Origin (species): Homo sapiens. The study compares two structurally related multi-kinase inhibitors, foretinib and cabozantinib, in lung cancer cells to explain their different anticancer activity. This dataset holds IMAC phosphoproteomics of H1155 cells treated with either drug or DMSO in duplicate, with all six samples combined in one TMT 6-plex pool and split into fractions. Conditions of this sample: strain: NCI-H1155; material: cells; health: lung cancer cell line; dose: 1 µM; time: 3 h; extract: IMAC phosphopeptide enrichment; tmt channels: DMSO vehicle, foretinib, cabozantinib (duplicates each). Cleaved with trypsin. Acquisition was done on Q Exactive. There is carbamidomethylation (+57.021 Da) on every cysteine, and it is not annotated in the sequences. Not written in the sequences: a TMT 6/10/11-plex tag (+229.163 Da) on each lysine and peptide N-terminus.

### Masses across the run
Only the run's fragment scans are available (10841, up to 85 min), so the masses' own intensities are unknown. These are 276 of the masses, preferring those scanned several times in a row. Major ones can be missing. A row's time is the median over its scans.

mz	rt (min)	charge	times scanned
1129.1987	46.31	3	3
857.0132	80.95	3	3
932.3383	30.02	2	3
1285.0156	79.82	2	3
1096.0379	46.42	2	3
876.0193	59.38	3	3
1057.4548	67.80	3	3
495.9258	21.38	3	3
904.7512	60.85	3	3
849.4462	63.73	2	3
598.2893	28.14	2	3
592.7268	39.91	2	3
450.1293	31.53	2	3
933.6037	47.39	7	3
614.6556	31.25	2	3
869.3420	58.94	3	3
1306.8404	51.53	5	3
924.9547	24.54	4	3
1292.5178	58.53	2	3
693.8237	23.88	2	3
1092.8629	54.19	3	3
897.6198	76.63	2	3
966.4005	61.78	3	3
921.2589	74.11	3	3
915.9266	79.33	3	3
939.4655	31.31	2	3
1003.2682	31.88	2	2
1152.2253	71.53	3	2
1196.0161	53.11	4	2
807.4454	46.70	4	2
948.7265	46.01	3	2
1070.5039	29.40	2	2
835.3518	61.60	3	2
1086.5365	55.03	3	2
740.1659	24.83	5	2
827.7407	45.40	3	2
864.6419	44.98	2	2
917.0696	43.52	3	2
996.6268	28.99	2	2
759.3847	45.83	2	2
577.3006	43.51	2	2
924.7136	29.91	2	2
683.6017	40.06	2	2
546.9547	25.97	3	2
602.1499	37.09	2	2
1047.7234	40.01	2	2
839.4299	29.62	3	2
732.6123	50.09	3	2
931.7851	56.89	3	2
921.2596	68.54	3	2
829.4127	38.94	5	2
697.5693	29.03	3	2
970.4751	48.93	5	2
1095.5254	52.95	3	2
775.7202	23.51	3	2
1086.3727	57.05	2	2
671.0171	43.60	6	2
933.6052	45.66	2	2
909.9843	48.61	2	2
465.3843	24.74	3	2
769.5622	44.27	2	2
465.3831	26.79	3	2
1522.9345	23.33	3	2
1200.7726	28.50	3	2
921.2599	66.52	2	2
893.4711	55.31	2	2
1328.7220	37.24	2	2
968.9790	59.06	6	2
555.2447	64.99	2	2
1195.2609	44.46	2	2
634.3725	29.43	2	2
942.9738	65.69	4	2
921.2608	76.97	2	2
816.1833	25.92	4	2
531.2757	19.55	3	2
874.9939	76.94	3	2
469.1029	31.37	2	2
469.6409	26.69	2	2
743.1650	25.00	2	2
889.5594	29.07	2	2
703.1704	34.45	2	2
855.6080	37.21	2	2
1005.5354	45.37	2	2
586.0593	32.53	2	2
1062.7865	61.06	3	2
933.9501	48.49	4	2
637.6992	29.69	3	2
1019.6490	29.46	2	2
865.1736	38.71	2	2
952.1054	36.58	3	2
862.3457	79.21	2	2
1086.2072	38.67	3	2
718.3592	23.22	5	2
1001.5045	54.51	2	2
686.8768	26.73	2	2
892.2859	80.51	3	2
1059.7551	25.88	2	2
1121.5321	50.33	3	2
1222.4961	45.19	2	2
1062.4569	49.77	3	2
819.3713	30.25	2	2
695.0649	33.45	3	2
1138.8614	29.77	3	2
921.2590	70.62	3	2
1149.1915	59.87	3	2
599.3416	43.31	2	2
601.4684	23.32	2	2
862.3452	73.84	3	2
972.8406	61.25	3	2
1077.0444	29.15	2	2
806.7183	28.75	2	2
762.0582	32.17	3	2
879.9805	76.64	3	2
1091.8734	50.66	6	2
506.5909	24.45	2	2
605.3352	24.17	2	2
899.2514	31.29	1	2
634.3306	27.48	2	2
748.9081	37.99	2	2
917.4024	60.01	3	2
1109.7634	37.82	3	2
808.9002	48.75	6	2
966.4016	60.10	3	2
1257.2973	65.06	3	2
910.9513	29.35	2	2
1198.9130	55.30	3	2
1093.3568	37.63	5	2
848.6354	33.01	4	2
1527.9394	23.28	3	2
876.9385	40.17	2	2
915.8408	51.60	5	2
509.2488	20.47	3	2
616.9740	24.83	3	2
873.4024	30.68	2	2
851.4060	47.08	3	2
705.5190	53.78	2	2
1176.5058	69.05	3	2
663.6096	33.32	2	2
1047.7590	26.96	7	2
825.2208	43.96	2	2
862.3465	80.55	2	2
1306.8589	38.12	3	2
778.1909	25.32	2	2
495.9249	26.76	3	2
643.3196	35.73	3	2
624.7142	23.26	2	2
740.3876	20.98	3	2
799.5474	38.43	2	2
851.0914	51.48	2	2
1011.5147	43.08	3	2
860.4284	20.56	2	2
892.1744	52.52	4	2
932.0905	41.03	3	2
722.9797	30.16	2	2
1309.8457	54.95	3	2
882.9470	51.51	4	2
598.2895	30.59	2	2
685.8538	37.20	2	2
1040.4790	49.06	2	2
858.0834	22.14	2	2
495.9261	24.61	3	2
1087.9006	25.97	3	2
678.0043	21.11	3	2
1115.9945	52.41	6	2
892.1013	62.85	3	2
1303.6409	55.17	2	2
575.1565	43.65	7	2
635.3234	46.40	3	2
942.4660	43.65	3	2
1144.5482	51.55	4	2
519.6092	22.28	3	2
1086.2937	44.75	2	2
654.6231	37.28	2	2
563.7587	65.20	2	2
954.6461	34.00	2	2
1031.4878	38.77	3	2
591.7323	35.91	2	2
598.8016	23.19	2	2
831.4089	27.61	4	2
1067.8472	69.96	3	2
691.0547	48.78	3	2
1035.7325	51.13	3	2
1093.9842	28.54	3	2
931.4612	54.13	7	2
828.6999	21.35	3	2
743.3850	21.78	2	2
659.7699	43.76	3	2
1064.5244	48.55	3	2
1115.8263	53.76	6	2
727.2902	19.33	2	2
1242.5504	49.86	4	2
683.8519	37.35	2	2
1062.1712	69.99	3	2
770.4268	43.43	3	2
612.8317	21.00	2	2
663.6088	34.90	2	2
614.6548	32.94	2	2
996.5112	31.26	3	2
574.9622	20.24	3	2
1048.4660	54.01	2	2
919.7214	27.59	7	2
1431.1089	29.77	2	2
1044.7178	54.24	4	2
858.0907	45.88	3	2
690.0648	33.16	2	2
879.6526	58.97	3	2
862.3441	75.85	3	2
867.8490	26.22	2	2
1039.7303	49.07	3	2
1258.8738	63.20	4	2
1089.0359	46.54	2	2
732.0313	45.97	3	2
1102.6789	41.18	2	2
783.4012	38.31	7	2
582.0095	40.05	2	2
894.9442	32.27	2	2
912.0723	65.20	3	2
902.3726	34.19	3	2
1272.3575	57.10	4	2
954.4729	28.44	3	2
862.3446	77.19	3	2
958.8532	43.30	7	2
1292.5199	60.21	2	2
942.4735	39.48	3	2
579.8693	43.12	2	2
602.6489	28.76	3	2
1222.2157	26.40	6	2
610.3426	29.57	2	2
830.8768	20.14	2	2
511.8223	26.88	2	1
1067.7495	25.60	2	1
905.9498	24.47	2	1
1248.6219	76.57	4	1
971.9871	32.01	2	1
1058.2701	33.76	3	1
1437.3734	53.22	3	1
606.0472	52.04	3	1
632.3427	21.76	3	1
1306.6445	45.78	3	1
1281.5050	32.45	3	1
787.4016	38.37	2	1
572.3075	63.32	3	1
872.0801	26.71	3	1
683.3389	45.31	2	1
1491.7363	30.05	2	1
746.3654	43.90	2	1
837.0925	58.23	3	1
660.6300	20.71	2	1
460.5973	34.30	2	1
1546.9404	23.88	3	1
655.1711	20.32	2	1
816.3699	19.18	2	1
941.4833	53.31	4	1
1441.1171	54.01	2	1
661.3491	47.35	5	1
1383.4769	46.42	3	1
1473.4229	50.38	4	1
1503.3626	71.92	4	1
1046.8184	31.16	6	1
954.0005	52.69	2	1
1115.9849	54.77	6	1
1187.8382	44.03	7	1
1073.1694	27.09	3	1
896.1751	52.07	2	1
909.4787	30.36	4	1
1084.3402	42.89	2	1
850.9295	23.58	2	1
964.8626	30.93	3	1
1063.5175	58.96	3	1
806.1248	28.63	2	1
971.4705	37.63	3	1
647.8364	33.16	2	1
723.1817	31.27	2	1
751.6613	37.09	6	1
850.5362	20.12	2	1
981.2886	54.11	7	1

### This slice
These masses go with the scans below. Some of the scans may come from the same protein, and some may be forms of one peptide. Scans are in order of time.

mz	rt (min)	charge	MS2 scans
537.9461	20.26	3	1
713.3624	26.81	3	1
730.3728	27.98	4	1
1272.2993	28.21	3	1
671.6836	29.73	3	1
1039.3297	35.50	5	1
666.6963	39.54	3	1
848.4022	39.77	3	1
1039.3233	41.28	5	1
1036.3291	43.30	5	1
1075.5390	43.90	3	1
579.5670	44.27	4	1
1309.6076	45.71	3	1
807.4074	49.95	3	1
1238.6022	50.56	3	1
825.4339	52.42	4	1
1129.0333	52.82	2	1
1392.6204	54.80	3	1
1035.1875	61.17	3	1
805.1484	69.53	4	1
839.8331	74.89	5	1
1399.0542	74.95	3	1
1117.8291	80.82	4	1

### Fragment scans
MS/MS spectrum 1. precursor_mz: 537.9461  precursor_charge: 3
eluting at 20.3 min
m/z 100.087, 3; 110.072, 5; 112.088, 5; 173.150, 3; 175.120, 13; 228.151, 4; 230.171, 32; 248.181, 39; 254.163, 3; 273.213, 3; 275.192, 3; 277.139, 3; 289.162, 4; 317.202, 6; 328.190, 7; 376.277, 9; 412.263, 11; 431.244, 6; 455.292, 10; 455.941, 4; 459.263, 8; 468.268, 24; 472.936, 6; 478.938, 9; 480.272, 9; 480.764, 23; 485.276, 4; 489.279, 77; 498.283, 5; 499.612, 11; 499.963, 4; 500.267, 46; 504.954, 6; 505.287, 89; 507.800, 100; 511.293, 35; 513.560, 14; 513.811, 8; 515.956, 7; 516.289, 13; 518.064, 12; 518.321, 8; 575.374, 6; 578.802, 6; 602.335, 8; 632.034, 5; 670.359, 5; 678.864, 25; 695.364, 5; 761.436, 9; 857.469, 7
Proposed sequence: SNS[Phospho]PRGEAQK
Confidence in the match: high, 99%
Runners-up: none
Source protein: Msx2-interacting protein (SPEN, Q96T58)
Assignments: immonium R-NH3 112.09, intact tag 230.17, b1 317.20, y1 376.28, b2 431.24, b3-H3PO4 500.27, precursor-H3PO4 3+ 505.29, y7 2+ 507.80, y3 575.37, y5 761.44

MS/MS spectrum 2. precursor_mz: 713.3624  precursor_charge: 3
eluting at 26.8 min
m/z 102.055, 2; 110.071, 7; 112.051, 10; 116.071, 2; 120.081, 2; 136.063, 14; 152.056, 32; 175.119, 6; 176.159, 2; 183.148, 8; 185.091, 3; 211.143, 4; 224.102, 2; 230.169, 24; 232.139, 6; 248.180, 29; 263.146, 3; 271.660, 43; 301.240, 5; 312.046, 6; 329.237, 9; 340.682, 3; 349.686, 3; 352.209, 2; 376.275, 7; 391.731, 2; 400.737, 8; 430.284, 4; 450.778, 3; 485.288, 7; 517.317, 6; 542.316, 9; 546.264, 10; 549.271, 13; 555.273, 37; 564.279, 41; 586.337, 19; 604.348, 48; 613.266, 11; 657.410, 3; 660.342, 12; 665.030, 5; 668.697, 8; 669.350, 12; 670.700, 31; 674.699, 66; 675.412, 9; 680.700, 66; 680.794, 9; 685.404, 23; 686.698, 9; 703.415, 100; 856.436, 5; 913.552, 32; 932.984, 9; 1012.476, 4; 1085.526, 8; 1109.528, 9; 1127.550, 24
Proposed sequence: VTSSVPLPSGSTSS[Phospho]PGRGR
Confidence in the match: fairly high, 85%
Runners-up: VTSSVPLPSGSTS[Phospho]SPGRGR, very low, 10%
The fragments leave the site open.
Source protein: Sorting nexin-17 (SNX17, Q15036)
Assignments (top candidate): y1 175.12, PL-CO internal 183.15, PS internal 185.09, PL internal 211.14, intact tag 230.17, y2 232.14, y5-NH3 2+ 263.15, y5 2+ 271.66, a1 301.24, b1 329.24, y7-H3PO4 2+ 349.69, b2 430.28, b3 517.32, y5 542.32, y12-H3PO4 2+ 564.28, b4-H2O 586.34, b4 604.35, y12 2+ 613.27, y14-H3PO4 2+ 669.35, precursor-H3PO4 3+ 680.70, b5-H2O 685.40, b5 703.42, y18-H3PO4 2+ 856.44, b7 913.55, y12-H3PO4 1127.55

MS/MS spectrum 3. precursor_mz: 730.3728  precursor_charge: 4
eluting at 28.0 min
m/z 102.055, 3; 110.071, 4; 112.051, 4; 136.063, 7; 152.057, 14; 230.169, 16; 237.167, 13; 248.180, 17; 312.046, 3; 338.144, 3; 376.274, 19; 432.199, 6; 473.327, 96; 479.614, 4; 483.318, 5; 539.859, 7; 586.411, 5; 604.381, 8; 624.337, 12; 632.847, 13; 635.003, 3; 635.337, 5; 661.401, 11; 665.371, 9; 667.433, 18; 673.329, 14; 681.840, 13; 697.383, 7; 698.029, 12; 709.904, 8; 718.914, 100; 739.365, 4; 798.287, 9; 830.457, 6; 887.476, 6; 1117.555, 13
Proposed sequence: IKQHLENDPGS[Phospho]NEDTDIPK with an M+1 precursor
Confidence in the match: medium, 75%
Runners-up: IKQHLENDPGS[Phospho]N[Deamidated]EDTDIPK, very low, 20%
Either deamidation, or the instrument picked a heavier isotope.
Source protein: Thioredoxin-like protein 1 (TXNL1, O43396)
Assignments (top candidate): immonium E 102.06, immonium H 110.07, intact tag 230.17, y2 2+ 237.17, y1 376.27, y2 473.33, b8 3+ 479.61, b4 2+ 483.32, b5 2+ 539.86, y3 586.41, b6 2+ 604.38, b7 2+ 661.40, b8-H2O 2+ 709.90, b8 2+ 718.91, b11-H3PO4 2+ 830.46, b12-H3PO4 2+ 887.48, b16-H3PO4 2+ 1117.56

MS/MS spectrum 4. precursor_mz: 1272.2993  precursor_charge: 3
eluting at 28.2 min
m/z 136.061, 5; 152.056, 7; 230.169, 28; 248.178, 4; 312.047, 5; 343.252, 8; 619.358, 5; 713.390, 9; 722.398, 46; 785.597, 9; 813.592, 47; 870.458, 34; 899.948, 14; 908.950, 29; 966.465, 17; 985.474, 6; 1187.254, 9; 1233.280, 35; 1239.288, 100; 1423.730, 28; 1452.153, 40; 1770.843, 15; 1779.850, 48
Proposed sequence: LLKPGEEPS[Phospho]EYTDEEDTKDHNKQD with an M+1 precursor
Confidence in the match: low, 50%
Runners-up: LLKPGEEPSEYT[Phospho]DEEDTKDHNKQD with an M+1 precursor, very low, 20%; LLKPGEEPSEYTDEEDT[Phospho]KDHNKQD with an M+1 precursor, very low, 15%
The fragments leave the site open.
Source protein: Membrane-associated progesterone receptor component 2 (PGRMC2, O15173)
Assignments (top candidate): intact tag 230.17, b1 343.25, y3 619.36, y8-H2O 2+ 713.39, y8 2+ 722.40, a3 785.60, b3 813.59, y5 870.46, y11-H2O 2+ 899.95, y11 2+ 908.95, y12 2+ 966.47, b19-H3PO4 2+ 1423.73, y21-H3PO4 2+ 1452.15

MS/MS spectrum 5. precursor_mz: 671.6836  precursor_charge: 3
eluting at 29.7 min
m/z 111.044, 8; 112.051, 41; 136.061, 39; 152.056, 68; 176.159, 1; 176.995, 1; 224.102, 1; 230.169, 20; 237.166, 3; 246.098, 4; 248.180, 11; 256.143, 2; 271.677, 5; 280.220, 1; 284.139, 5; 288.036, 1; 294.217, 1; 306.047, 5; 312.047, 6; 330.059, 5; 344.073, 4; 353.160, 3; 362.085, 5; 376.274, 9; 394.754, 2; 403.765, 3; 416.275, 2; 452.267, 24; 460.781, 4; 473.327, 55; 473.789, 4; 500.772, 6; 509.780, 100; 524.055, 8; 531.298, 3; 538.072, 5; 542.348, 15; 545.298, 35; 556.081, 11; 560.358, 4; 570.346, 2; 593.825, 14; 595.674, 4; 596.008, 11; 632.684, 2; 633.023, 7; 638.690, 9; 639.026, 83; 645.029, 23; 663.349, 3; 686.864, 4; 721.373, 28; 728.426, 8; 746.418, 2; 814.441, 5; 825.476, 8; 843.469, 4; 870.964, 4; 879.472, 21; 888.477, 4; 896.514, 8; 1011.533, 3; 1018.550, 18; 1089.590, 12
Proposed sequence: KNSDDAPWS[Phospho]PK with an M+1 precursor
Confidence in the match: high, 99%
Runners-up: none
Source protein: Histone lysine demethylase PHF8 (PHF8, Q9UPP1)
Assignments: intact tag 230.17, y2 2+ 237.17, PW-CO internal 256.14, y3-H3PO4 2+ 271.68, PW internal 284.14, b1 2+ 294.22, y1 376.27, b3 2+ 394.75, b4 2+ 452.27, y2 473.33, b5-H2O 2+ 500.77, b5 2+ 509.78, y3-H3PO4 542.35, b6 2+ 545.30, b7 2+ 593.83, precursor-H3PO4 3+ 638.69, precursor-H3PO4 3+ isotope 639.03, b8 2+ 686.86, b9-H3PO4 2+ 721.37, y4-H3PO4 728.43, y5-H3PO4 825.48, y6-H3PO4 896.51, y7-H3PO4 1011.53, b5 1018.55, b6 1089.59

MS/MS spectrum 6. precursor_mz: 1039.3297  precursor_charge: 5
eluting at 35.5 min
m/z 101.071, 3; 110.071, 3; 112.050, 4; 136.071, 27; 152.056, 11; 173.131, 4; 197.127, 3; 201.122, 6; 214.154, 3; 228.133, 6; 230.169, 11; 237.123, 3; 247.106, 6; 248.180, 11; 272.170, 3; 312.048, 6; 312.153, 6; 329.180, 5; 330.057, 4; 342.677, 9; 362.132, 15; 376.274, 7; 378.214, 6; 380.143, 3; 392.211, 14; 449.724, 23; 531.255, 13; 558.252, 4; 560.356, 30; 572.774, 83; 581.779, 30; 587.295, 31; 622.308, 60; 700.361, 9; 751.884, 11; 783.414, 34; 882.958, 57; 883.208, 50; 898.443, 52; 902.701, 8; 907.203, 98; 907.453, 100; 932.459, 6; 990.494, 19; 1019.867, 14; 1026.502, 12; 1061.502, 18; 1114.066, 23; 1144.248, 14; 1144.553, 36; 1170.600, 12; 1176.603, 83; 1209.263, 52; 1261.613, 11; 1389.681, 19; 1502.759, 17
Proposed sequence: NENPVDYTVQIPPSTTYAITPMKRPM[Oxidation]EEDGEEKS[Phospho]PSK with an M+1 precursor
Confidence in the match: low, 40%
Runners-up: NENPVDYTVQIPPSTTYAITPM[Oxidation]KRPMEEDGEEKS[Phospho]PSK with an M+1 precursor, low, 40%
The fragments leave the site open.
Source protein: Interleukin enhancer-binding factor 3 (ILF3, Q12906)
Assignments (top candidate): immonium Q 101.07, intact tag 230.17, y3-NH3 2+ 272.17, PVD internal 312.15, TVQ internal 329.18, DYT-H2O internal 362.13, y1 376.27, DYT internal 380.14, y3 560.36, b3 587.30, KS[Phospho]P internal 622.31, y8 2+ 700.36, b5 783.41, b6 898.44, b7 1061.50, b9 1261.61, b10 1389.68, b11 1502.76

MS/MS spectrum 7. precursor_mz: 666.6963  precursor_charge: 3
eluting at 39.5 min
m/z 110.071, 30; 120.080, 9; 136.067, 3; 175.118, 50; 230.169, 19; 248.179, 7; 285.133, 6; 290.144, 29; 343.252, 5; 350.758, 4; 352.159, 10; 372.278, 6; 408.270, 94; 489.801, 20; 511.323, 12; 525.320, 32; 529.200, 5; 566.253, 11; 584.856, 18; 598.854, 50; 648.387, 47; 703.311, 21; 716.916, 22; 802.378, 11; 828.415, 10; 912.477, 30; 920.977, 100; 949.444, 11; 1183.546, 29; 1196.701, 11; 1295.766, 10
Proposed sequence: LKDYAFVHFEDR
Confidence in the match: high, 99%
Runners-up: none
Source protein: Heterogeneous nuclear ribonucleoprotein R (HNRNPR, O43390)
Assignments: immonium H 110.07, immonium F 120.08, y1 175.12, intact tag 230.17, HF internal 285.13, y2 290.14, b1 343.25, b2 2+ 350.76, y5 2+ 352.16, b3 2+ 408.27, b4 2+ 489.80, b5 2+ 525.32, HFED internal 529.20, y4 566.25, b6 2+ 598.85, b7 2+ 648.39, y5 703.31, b8 2+ 716.92, y6 802.38, y11 2+ 828.42, b11 2+ 912.48, y7 949.44, y9 1183.55, b6 1196.70, b7 1295.77

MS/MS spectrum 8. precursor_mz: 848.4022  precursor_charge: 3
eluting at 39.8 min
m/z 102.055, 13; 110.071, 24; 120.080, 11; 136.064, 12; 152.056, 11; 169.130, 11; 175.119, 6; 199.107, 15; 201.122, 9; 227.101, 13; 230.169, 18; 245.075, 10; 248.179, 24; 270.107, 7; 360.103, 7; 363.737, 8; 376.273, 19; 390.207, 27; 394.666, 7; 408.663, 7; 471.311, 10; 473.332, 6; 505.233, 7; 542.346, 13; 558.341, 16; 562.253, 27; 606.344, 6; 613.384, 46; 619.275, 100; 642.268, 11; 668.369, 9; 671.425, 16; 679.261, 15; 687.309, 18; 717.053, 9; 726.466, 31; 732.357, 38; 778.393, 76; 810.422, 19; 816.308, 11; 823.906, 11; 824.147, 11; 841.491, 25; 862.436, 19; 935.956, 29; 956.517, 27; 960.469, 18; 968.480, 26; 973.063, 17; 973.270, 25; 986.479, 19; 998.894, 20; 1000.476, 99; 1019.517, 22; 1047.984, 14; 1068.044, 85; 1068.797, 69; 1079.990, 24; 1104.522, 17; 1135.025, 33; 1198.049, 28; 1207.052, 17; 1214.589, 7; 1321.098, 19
Proposed sequence: LQAALDDEEAGGRPAM[Oxidation]EPGNGSL
Confidence in the match: fairly high, 90%
Runners-up: none
Source protein: Heterogeneous nuclear ribonucleoprotein U (HNRNPU, Q00839)
Assignments: immonium E 102.06, y2-H2O 201.12, intact tag 230.17, DDE internal 360.10, b2 471.31, b3 542.35, b4 613.38, b5 726.47, b13 2+ 778.39, b6 841.49, b15 2+ 862.44, b16 2+ 935.96, b7 956.52, b17 2+ 1000.48, b22-NH3 2+ 1198.05

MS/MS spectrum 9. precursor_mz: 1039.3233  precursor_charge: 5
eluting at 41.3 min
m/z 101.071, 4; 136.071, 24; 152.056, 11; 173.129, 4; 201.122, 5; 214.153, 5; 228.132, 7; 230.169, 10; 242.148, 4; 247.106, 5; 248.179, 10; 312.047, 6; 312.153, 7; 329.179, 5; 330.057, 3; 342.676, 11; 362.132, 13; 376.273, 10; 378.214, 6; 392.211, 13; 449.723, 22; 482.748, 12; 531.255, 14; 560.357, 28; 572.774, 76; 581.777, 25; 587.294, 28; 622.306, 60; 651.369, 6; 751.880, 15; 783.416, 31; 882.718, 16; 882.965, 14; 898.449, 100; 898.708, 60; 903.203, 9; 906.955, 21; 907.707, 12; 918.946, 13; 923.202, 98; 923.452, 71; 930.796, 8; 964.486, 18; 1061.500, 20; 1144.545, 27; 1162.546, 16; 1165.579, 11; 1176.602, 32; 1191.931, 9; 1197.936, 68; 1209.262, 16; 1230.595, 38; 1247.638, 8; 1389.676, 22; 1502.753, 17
Proposed sequence: NENPVDYTVQIPPSTTYAITPM[Oxidation]KRPMEEDGEEKS[Phospho]PSK with an M+1 precursor
Confidence in the match: medium, 75%
Runners-up: none
Source protein: Interleukin enhancer-binding factor 3 (ILF3, Q12906), if the peptide is right
Assignments: immonium Q 101.07, intact tag 230.17, PVD internal 312.15, TVQ internal 329.18, y1 376.27, y3 560.36, b3 587.29, y8-H3PO4 2+ 651.37, b5 783.42, b6 898.45, b7 1061.50, b8-H2O 1144.55, b8 1162.55, y26 3+ 1230.60, b10 1389.68, b11 1502.75

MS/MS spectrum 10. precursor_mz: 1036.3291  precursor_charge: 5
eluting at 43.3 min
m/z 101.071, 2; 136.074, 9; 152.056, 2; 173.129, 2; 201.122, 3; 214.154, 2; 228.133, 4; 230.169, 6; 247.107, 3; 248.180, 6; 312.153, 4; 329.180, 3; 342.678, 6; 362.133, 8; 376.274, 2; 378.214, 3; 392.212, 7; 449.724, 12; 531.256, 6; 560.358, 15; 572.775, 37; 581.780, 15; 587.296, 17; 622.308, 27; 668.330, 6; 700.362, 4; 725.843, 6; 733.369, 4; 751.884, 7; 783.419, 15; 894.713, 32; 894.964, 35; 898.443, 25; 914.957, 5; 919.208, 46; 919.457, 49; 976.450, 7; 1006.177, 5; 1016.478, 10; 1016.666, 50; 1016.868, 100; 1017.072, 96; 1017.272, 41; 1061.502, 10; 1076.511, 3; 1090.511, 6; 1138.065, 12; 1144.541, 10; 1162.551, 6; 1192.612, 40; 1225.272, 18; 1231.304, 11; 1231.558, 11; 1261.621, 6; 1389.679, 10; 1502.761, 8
Proposed sequence: NENPVDYTVQIPPSTTYAITPMKRPMEEDGEEKS[Phospho]PSK with an M+2 precursor
Confidence in the match: medium, 75%
Runners-up: none
Source protein: Interleukin enhancer-binding factor 3 (ILF3, Q12906), if the peptide is right
Assignments: immonium Q 101.07, immonium Y 136.07, intact tag 230.17, y1 376.27, y3 560.36, b3 587.30, y8 2+ 700.36, b5 783.42, b6 898.44, b7 1061.50, b8-H2O 1144.54, b8 1162.55, y26 3+ 1225.27, b9 1261.62, b10 1389.68, b11 1502.76

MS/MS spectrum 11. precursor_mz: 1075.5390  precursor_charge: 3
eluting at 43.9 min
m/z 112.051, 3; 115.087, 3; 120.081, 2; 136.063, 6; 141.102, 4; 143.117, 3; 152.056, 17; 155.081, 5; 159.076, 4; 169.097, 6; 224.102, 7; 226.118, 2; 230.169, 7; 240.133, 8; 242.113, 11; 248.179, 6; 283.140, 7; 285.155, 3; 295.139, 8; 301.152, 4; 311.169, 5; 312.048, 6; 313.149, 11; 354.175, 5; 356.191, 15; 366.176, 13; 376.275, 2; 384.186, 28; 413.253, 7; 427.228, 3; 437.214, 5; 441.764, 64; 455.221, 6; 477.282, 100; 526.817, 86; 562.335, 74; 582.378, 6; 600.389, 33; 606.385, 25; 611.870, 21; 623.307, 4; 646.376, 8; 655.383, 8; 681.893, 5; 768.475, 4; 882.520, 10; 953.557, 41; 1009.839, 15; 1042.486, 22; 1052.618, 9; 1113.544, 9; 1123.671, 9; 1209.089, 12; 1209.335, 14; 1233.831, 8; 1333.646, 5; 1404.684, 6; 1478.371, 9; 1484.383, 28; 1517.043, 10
Proposed sequence: not identified

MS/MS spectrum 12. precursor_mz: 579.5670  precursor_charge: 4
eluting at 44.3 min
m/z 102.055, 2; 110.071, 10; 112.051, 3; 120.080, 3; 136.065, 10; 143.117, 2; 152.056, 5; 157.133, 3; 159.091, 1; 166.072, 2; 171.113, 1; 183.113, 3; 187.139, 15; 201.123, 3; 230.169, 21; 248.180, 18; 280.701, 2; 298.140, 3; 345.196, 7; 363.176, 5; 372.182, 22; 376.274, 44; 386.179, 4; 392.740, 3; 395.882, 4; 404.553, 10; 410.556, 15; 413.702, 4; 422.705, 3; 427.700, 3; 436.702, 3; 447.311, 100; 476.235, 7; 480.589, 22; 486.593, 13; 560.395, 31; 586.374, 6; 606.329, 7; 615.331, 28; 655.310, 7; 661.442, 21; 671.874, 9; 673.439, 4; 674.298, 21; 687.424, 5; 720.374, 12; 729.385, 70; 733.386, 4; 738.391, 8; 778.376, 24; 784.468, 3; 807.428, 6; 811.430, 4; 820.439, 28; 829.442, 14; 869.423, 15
Proposed sequence: DMES[Phospho]PTKLDVTLAK
Confidence in the match: high, 98%
Runners-up: none
Source protein: Microtubule-associated protein 4 (MAP4, P27816)
Assignments: immonium E 102.06, VT-H2O internal 183.11, VT internal 201.12, intact tag 230.17, y3 2+ 280.70, b1 345.20, y1 376.27, y2 447.31, b2 476.24, y3 560.40, KLD internal 586.37, b7-H3PO4 2+ 615.33, b7-H2O 2+ 655.31, y4 661.44, b8-H3PO4 2+ 671.87, y8 2+ 673.44, b4-H3PO4 674.30, TKLD internal 687.42, b9-H3PO4 2+ 729.39, b9 2+ 778.38, PTKLD internal 784.47, b11-H3PO4 2+ 829.44, b11-H2O 2+ 869.42

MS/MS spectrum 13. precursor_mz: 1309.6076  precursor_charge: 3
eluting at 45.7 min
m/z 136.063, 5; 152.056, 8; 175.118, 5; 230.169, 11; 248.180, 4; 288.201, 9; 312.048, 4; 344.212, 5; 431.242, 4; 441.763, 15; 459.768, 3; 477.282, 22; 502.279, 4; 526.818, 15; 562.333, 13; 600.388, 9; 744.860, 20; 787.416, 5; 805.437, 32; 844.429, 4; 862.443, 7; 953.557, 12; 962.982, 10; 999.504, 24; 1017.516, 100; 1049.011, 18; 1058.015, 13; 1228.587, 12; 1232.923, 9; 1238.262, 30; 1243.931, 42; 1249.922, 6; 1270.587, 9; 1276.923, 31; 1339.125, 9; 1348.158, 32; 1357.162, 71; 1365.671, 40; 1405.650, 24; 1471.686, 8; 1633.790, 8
Proposed sequence: NSASATTPLS[Phospho]GNSSRRGSGDTSS[Phospho]LIDPDTSLSELR with an M+1 precursor
Confidence in the match: very low, 10%
Runners-up: NSASATTPLS[Phospho]GNSSRRGSGDTS[Phospho]SLIDPDTSLSELR with an M+1 precursor, very low, 10%; NSASATTPLSGNS[Phospho]SRRGSGDTSS[Phospho]LIDPDTSLSELR with an M+1 precursor, very low, 5%; NSASATTPLSGNSSRRGS[Phospho]GDTSS[Phospho]LIDPDTSLSELR with an M+1 precursor, very low, 5%
The fragments leave the site open.
Source protein: Leucine-rich repeat flightless-interacting protein 2 (LRRFIP2, Q9Y608), if the peptide is right
Assignments (top candidate): y1 175.12, intact tag 230.17, y2 288.20, b1 344.21, b2 431.24, b3 502.28, y7 805.44, b7-H2O 844.43, b7 862.44, y9-H2O 999.50, y9 1017.52, b20-H3PO4 2+ 1058.02

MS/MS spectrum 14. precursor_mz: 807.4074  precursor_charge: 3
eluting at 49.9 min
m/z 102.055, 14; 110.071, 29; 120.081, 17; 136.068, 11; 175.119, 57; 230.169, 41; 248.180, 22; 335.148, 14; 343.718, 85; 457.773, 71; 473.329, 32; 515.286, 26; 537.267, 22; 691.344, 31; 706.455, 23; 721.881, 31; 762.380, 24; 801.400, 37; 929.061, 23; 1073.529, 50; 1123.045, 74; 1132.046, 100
Proposed sequence: SSTGEASENGLEDIDRILER
Confidence in the match: fairly high, 90%
Runners-up: none
Source protein: Ribosome quality control complex subunit TCF25 (TCF25, Q9BQ70)
Assignments: immonium E 102.06, y1 175.12, intact tag 230.17, y5 2+ 343.72, y7 2+ 457.77, y8 2+ 515.29, b5 691.34, y12 2+ 721.88, b6 762.38, precursor-H2O 3+ 801.40

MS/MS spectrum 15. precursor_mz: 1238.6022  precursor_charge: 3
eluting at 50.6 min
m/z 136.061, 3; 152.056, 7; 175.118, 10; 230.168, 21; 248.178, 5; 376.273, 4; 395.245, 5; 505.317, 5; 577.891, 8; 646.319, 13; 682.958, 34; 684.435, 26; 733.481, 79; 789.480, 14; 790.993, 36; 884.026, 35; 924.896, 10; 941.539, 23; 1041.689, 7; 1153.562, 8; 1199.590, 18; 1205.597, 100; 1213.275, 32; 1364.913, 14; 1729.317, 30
Proposed sequence: SKDEEEDEES[Phospho]DDADDTPILKPVSLLR with an M+1 precursor
Confidence in the match: fairly high, 90%
Runners-up: none
Source protein: Histone acetyltransferase KAT6A (KAT6A, Q92794)
Assignments: y1 175.12, intact tag 230.17, b3 2+ 395.25, y8 2+ 577.89, b7 2+ 646.32, y10 2+ 682.96, y6 684.44, y11 2+ 733.48, b3 789.48, y12 2+ 790.99, y14 2+ 884.03, b12-H3PO4 2+ 924.90, y15 2+ 941.54, y7 1041.69, y10 1364.91

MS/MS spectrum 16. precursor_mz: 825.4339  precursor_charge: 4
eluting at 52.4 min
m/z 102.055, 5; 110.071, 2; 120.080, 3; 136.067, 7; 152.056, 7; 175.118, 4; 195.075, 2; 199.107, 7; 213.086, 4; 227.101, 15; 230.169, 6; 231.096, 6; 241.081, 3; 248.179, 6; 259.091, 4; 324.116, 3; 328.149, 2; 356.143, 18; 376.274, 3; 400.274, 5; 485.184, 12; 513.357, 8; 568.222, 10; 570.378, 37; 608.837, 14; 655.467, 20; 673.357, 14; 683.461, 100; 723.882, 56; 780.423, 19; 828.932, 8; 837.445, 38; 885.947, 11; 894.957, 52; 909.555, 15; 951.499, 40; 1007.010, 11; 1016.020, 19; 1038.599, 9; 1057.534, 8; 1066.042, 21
Proposed sequence: GLLGLPEEETELDNLTEFNTAHNKR
Confidence in the match: high, 99%
Runners-up: none
Source protein: Nuclear inhibitor of protein phosphatase 1 (PPP1R8, Q12972)
Assignments: immonium E 102.06, immonium H 110.07, immonium F 120.08, y1 175.12, PE-CO internal 199.11, ET-H2O internal 213.09, PE internal 227.10, intact tag 230.17, ET internal 231.10, EE-H2O internal 241.08, EE internal 259.09, PEE internal 356.14, b2 400.27, PEEE internal 485.18, b3 513.36, b4 570.38, y8 2+ 608.84, a5 655.47, y9 2+ 673.36, b5 683.46, y10 2+ 723.88, y11 2+ 780.42, y12-NH3 2+ 828.93, y12 2+ 837.45, y13-H2O 2+ 885.95, y13 2+ 894.96, b7 909.56, y14 2+ 951.50, y15-H2O 2+ 1007.01, y15 2+ 1016.02, b8 1038.60, y16-H2O 2+ 1057.53

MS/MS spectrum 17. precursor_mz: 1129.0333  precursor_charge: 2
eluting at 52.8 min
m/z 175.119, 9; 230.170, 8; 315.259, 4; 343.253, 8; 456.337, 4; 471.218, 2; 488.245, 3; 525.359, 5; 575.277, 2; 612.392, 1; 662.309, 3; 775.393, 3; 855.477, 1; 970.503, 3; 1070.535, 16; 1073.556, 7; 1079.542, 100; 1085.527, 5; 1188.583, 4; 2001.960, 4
Proposed sequence: LLS[Phospho]SNEDDANILSSPTDR with an M+1 precursor
Confidence in the match: fairly high, 90%
Runners-up: LLSS[Phospho]NEDDANILSSPTDR with an M+1 precursor, very low, 10%
The fragments leave the site open.
Source protein: Mediator of RNA polymerase II transcription subunit 24 (MED24, O75448)
Assignments (top candidate): y1 175.12, intact tag 230.17, a1 315.26, b1 343.25, b2 456.34, y4-NH3 471.22, y4 488.25, b3-H3PO4 525.36, y5 575.28, b4-H3PO4 612.39, y6 662.31, y7 775.39, b6-H3PO4 855.48, b7-H3PO4 970.50, y10 1073.56, precursor-H3PO4 2+ 1079.54, b8-H3PO4 1085.53, y11 1188.58

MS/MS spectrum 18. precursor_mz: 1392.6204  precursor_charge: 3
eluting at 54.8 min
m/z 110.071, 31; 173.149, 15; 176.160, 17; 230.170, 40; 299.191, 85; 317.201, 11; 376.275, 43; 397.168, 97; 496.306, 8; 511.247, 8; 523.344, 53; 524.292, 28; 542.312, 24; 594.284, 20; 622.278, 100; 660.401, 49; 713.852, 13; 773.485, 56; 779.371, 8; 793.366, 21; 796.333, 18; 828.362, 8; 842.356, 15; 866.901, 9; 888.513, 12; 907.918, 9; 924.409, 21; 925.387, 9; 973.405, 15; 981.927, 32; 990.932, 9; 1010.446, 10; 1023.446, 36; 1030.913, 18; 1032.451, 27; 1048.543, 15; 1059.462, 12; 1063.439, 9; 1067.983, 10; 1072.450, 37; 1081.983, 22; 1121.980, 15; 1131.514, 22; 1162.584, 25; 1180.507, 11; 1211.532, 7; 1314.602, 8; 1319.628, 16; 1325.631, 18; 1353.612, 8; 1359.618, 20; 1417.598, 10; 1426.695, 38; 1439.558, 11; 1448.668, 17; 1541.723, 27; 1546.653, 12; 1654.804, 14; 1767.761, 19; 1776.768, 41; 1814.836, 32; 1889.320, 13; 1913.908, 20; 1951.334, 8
Proposed sequence: S[Phospho]PQPPVEEEDEHFDDTVVCLDTYNCDLHFK with an M+2 precursor
Confidence in the match: high, 99%
Runners-up: none
Source protein: Heterogeneous nuclear ribonucleoprotein U (HNRNPU, Q00839)
Assignments: immonium H 110.07, intact tag 230.17, y1 376.28, b1 397.17, y2 523.34, a3 594.28, b3 622.28, y3 660.40, y9 2+ 713.85, y4 773.49, b12-H3PO4 2+ 793.37, b12 2+ 842.36, b13-H3PO4 2+ 866.90, y5 888.51, y12 2+ 907.92, b14-H3PO4 2+ 924.41, b14 2+ 973.41, b15-H3PO4 2+ 981.93, b15 2+ 1030.91, b16-H3PO4 2+ 1032.45, y6 1048.54, b17-H3PO4 2+ 1081.98, b17-H2O 2+ 1121.98, b18-H3PO4 2+ 1131.51, y7 1162.58, b18 2+ 1180.51, b19-H3PO4 2+ 1211.53, y19 2+ 1314.60, b10-H3PO4 1319.63, b10 1417.60, y9 1426.70, b11-H3PO4 1448.67, y10 1541.72, b11 1546.65, y11 1654.80, y12 1814.84, y13 1913.91

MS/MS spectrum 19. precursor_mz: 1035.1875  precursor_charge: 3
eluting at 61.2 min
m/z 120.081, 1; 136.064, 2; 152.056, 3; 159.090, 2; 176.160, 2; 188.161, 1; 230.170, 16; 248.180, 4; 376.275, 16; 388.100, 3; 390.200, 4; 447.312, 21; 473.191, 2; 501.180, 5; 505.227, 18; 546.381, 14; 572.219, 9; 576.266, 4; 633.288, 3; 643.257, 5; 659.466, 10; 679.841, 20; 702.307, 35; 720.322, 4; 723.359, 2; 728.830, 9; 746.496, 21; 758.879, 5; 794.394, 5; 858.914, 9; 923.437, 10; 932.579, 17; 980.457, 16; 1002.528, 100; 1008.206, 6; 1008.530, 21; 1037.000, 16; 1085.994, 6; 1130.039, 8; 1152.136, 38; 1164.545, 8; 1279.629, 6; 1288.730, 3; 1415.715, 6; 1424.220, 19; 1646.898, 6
Proposed sequence: CDAGS[Phospho]PSKDSAAEENLWSLVAK with an M+1 precursor
Confidence in the match: fairly high, 90%
Runners-up: CDAGSPS[Phospho]KDSAAEENLWSLVAK with an M+1 precursor, very low, 10%
The fragments leave the site open.
Source protein: Zinc finger BED domain-containing protein 4 (ZBED4, O75132)
Assignments (top candidate): immonium W 159.09, intact tag 230.17, y1 376.28, b1 390.20, y2 447.31, b2 505.23, y3 546.38, b3 576.27, b4 633.29, y4 659.47, b9-H3PO4 2+ 679.84, b5-H3PO4 702.31, b9-NH3 2+ 720.32, b10-H3PO4 2+ 723.36, b9 2+ 728.83, y5 746.50, b11-H3PO4 2+ 758.88, b12-H3PO4 2+ 794.39, b13-H3PO4 2+ 858.91, b14-H3PO4 2+ 923.44, y6 932.58, b15-H3PO4 2+ 980.46, b16-H3PO4 2+ 1037.00, b16 2+ 1085.99, b17-H3PO4 2+ 1130.04, y17 2+ 1152.14, b20-H3PO4 2+ 1279.63, y13 1646.90

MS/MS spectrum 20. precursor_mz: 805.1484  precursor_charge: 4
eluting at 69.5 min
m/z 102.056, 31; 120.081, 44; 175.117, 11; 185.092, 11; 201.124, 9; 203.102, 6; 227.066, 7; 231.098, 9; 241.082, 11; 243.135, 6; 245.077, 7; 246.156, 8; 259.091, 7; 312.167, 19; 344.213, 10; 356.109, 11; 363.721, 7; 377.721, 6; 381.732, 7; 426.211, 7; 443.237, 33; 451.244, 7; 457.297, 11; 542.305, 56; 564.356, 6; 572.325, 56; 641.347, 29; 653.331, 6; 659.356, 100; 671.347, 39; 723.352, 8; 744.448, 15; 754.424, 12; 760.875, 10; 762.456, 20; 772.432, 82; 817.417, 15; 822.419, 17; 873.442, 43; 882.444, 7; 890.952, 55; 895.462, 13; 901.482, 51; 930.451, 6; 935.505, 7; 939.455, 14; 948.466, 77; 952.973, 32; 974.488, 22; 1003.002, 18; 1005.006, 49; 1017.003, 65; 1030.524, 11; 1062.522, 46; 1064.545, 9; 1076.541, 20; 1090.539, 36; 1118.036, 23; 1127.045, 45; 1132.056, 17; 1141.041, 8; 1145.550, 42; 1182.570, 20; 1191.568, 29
Proposed sequence: NLDSLEEDLDFLRDQFTTTEVNM[Oxidation]AR
Confidence in the match: high, 99%
Runners-up: none
Source protein: Prefoldin subunit 3 (VBP1, P61758)
Assignments: immonium E 102.06, immonium F 120.08, y1 175.12, TT-H2O internal 185.09, SL internal 201.12, TT internal 203.10, ED-H2O internal 227.07, TE internal 231.10, EE-H2O internal 241.08, LE internal 243.14, ED internal 245.08, y2 246.16, EE internal 259.09, b1 344.21, y4-CH4SO 443.24, b2 457.30, y5-CH4SO 542.31, b3 572.33, b4-H2O 641.35, b4 659.36, y6-CH4SO 671.35, a5 744.45, b5-H2O 754.42, b5 772.43, y8-CH4SO 873.44, b13 2+ 895.46, b6 901.48, b14 2+ 952.97, y9-CH4SO 974.49, b15 2+ 1017.00, b7 1030.52, b16 2+ 1090.54, b17-H2O 2+ 1132.06, b8 1145.55, b18-H2O 2+ 1182.57

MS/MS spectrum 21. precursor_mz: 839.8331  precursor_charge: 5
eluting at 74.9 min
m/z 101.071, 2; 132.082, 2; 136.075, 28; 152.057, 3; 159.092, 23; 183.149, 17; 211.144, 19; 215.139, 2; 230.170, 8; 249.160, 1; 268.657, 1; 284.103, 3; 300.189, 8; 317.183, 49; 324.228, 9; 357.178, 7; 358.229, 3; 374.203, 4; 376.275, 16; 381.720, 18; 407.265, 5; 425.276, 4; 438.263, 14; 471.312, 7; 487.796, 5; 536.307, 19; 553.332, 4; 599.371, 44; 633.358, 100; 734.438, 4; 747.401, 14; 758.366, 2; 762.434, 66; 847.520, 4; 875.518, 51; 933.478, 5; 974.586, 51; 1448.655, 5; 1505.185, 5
Proposed sequence: GALQYLVPILTQTLTKQDENDDDDDWNPCK with an M+2 precursor
Confidence in the match: fairly high, 85%
Runners-up: none
Source protein: Importin subunit beta-1 (KPNB1, Q14974)
Assignments: immonium Q 101.07, immonium Y 136.08, immonium W 159.09, PI-CO internal 183.15, PI internal 211.14, LT internal 215.14, intact tag 230.17, y2 2+ 268.66, y3 2+ 317.18, PIL internal 324.23, b2 358.23, y4 2+ 374.20, y1 376.28, PILT internal 425.28, b3 471.31, y2 536.31, PILTQ internal 553.33, b4 599.37, y3 633.36, a5 734.44, y4 747.40, b5 762.43, a6 847.52, b6 875.52, y5 933.48, b7 974.59, y20 2+ 1448.66

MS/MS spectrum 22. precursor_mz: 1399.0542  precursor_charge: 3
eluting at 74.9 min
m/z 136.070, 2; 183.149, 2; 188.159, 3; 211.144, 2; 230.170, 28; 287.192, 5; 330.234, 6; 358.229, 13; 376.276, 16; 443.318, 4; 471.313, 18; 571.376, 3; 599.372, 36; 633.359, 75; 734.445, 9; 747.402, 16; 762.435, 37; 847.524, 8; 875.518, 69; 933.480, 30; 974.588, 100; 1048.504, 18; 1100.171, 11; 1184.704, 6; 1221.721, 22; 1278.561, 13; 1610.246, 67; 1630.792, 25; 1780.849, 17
Proposed sequence: GALQYLVPILTQTLTKQDENDDDDDWNPCK with an M+2 precursor
Confidence in the match: fairly high, 90%
Runners-up: GALQYLVPILTQTLTKQDEN[Deamidated]DDDDDWNPCK with an M+1 precursor, very low, 5%
Either deamidation, or the instrument picked a heavier isotope.
Source protein: Importin subunit beta-1 (KPNB1, Q14974)
Assignments (top candidate): PI-CO internal 183.15, PI internal 211.14, intact tag 230.17, b1 287.19, a2 330.23, b2 358.23, y1 376.28, a3 443.32, b3 471.31, a4 571.38, b4 599.37, y3 633.36, a5 734.45, y4 747.40, b5 762.44, a6 847.52, b6 875.52, y5 933.48, b7 974.59, y6 1048.50, b16 2+ 1100.17, b18 2+ 1221.72, y8 1278.56

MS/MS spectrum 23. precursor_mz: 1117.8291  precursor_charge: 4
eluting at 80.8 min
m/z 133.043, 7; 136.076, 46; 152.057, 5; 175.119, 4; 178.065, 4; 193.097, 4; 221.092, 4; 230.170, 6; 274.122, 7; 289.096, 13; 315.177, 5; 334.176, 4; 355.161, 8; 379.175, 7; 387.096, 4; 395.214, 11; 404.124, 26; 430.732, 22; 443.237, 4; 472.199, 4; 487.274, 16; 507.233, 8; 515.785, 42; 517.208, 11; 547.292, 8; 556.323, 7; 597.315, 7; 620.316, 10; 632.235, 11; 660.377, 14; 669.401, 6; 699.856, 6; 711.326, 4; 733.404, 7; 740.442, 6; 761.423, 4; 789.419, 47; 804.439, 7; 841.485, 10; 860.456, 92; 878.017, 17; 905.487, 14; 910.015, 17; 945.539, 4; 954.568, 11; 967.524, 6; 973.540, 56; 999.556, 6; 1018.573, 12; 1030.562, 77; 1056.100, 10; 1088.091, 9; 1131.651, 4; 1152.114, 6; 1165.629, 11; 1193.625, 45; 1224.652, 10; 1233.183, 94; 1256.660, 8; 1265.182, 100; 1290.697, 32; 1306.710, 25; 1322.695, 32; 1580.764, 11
Proposed sequence: ESTLEAIGYICQDIDPEQLQDKSNEILTAIIQGM[Oxidation]R with an M+2 precursor
Confidence in the match: fairly high, 95%
Runners-up: none
Source protein: Importin subunit beta-1 (KPNB1, Q14974)
Assignments: immonium C(cam) 133.04, immonium Y 136.08, y1 175.12, GY-CO internal 193.10, GY internal 221.09, intact tag 230.17, IC internal 274.12, CQ internal 289.10, y3-CH4SO 315.18, IGY internal 334.18, PEQ internal 355.16, y3 379.18, CQD internal 404.12, y4-CH4SO 443.24, y4 507.23, ICQD internal 517.21, b3 547.29, y5-CH4SO 556.32, y5 620.32, b4 660.38, y6-CH4SO 669.40, PEQLQD internal 711.33, y6 733.40, y7-CH4SO 740.44, a5 761.42, b5 789.42, y7 804.44, y8-CH4SO 841.49, b6 860.46, y14-CH4SO 2+ 878.02, y8 905.49, y14 2+ 910.02, a7 945.54, y9-CH4SO 954.57, y15 2+ 967.52, b7 973.54, y9 1018.57, b8 1030.56, y10 1131.65, a9 1165.63, b9 1193.63, y20-CH4SO 2+ 1233.18, y20-NH3 2+ 1256.66, y20 2+ 1265.18, y21-CH4SO 2+ 1290.70, b10 1306.71, y21 2+ 1322.70

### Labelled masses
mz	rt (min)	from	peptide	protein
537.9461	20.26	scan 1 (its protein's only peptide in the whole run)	SNS[Phospho]PRGEAQK	SPEN (rests on one peptide)
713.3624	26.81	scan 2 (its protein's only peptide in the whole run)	VTSSVPLPSGSTSS[Phospho]PGRGR (site uncertain)	SNX17 (rests on one peptide)
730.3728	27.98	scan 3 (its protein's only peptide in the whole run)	IKQHLENDPGS[Phospho]NEDTDIPK with an M+1 precursor (uncertain)	TXNL1 (rests on one peptide)
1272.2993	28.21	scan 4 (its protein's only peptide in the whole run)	LLKPGEEPS[Phospho]EYTDEEDTKDHNKQD with an M+1 precursor (site uncertain)	PGRMC2 (rests on one peptide)
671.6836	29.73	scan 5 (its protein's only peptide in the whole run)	KNSDDAPWS[Phospho]PK with an M+1 precursor	PHF8 (rests on one peptide)
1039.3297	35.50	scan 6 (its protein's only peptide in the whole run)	NENPVDYTVQIPPSTTYAITPMKRPM[Oxidation]EEDGEEKS[Phospho]PSK with an M+1 precursor (site uncertain)	ILF3 (rests on one peptide)
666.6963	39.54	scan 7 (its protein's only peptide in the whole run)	LKDYAFVHFEDR	HNRNPR (rests on one peptide)
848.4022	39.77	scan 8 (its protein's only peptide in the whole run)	LQAALDDEEAGGRPAM[Oxidation]EPGNGSL	HNRNPU (rests on one peptide)
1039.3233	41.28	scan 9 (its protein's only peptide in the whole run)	NENPVDYTVQIPPSTTYAITPM[Oxidation]KRPMEEDGEEKS[Phospho]PSK with an M+1 precursor (uncertain)	ILF3, if the peptide is right (rests on one peptide)
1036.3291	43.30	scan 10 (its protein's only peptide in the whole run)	NENPVDYTVQIPPSTTYAITPMKRPMEEDGEEKS[Phospho]PSK with an M+2 precursor (uncertain)	ILF3, if the peptide is right (rests on one peptide)
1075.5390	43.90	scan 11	unknown	-
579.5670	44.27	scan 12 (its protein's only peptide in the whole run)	DMES[Phospho]PTKLDVTLAK	MAP4 (rests on one peptide)
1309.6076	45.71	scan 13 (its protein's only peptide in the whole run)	NSASATTPLS[Phospho]GNSSRRGSGDTSS[Phospho]LIDPDTSLSELR with an M+1 precursor (only a guess)	LRRFIP2, if the peptide is right (rests on one peptide)
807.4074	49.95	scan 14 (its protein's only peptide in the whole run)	SSTGEASENGLEDIDRILER	TCF25 (rests on one peptide)
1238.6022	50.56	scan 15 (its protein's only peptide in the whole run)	SKDEEEDEES[Phospho]DDADDTPILKPVSLLR with an M+1 precursor	KAT6A (rests on one peptide)
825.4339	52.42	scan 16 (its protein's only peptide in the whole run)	GLLGLPEEETELDNLTEFNTAHNKR	PPP1R8 (rests on one peptide)
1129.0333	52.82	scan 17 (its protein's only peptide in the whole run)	LLS[Phospho]SNEDDANILSSPTDR with an M+1 precursor (site uncertain)	MED24 (rests on one peptide)
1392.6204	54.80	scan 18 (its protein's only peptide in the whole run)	S[Phospho]PQPPVEEEDEHFDDTVVCLDTYNCDLHFK with an M+2 precursor	HNRNPU (rests on one peptide)
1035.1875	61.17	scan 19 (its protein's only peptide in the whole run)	CDAGS[Phospho]PSKDSAAEENLWSLVAK with an M+1 precursor (site uncertain)	ZBED4 (rests on one peptide)
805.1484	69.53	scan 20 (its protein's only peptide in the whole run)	NLDSLEEDLDFLRDQFTTTEVNM[Oxidation]AR	VBP1 (rests on one peptide)
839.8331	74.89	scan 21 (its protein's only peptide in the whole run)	GALQYLVPILTQTLTKQDENDDDDDWNPCK with an M+2 precursor	KPNB1 (rests on one peptide)
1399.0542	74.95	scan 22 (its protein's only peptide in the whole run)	GALQYLVPILTQTLTKQDENDDDDDWNPCK with an M+2 precursor	KPNB1 (rests on one peptide)
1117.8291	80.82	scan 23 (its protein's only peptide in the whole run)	ESTLEAIGYICQDIDPEQLQDKSNEILTAIIQGM[Oxidation]R with an M+2 precursor	KPNB1 (rests on one peptide)

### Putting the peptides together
- Scans 8 and 18: 2 peptides of Heterogeneous nuclear ribonucleoprotein U (HNRNPU, Q00839). These scans cover residues 38-60 and 271-300 of its 825 residues.
- Scans 21, 22 and 23: 2 peptides of Importin subunit beta-1 (KPNB1, Q14974). These scans cover residues 148-182 and 317-346 of its 876 residues.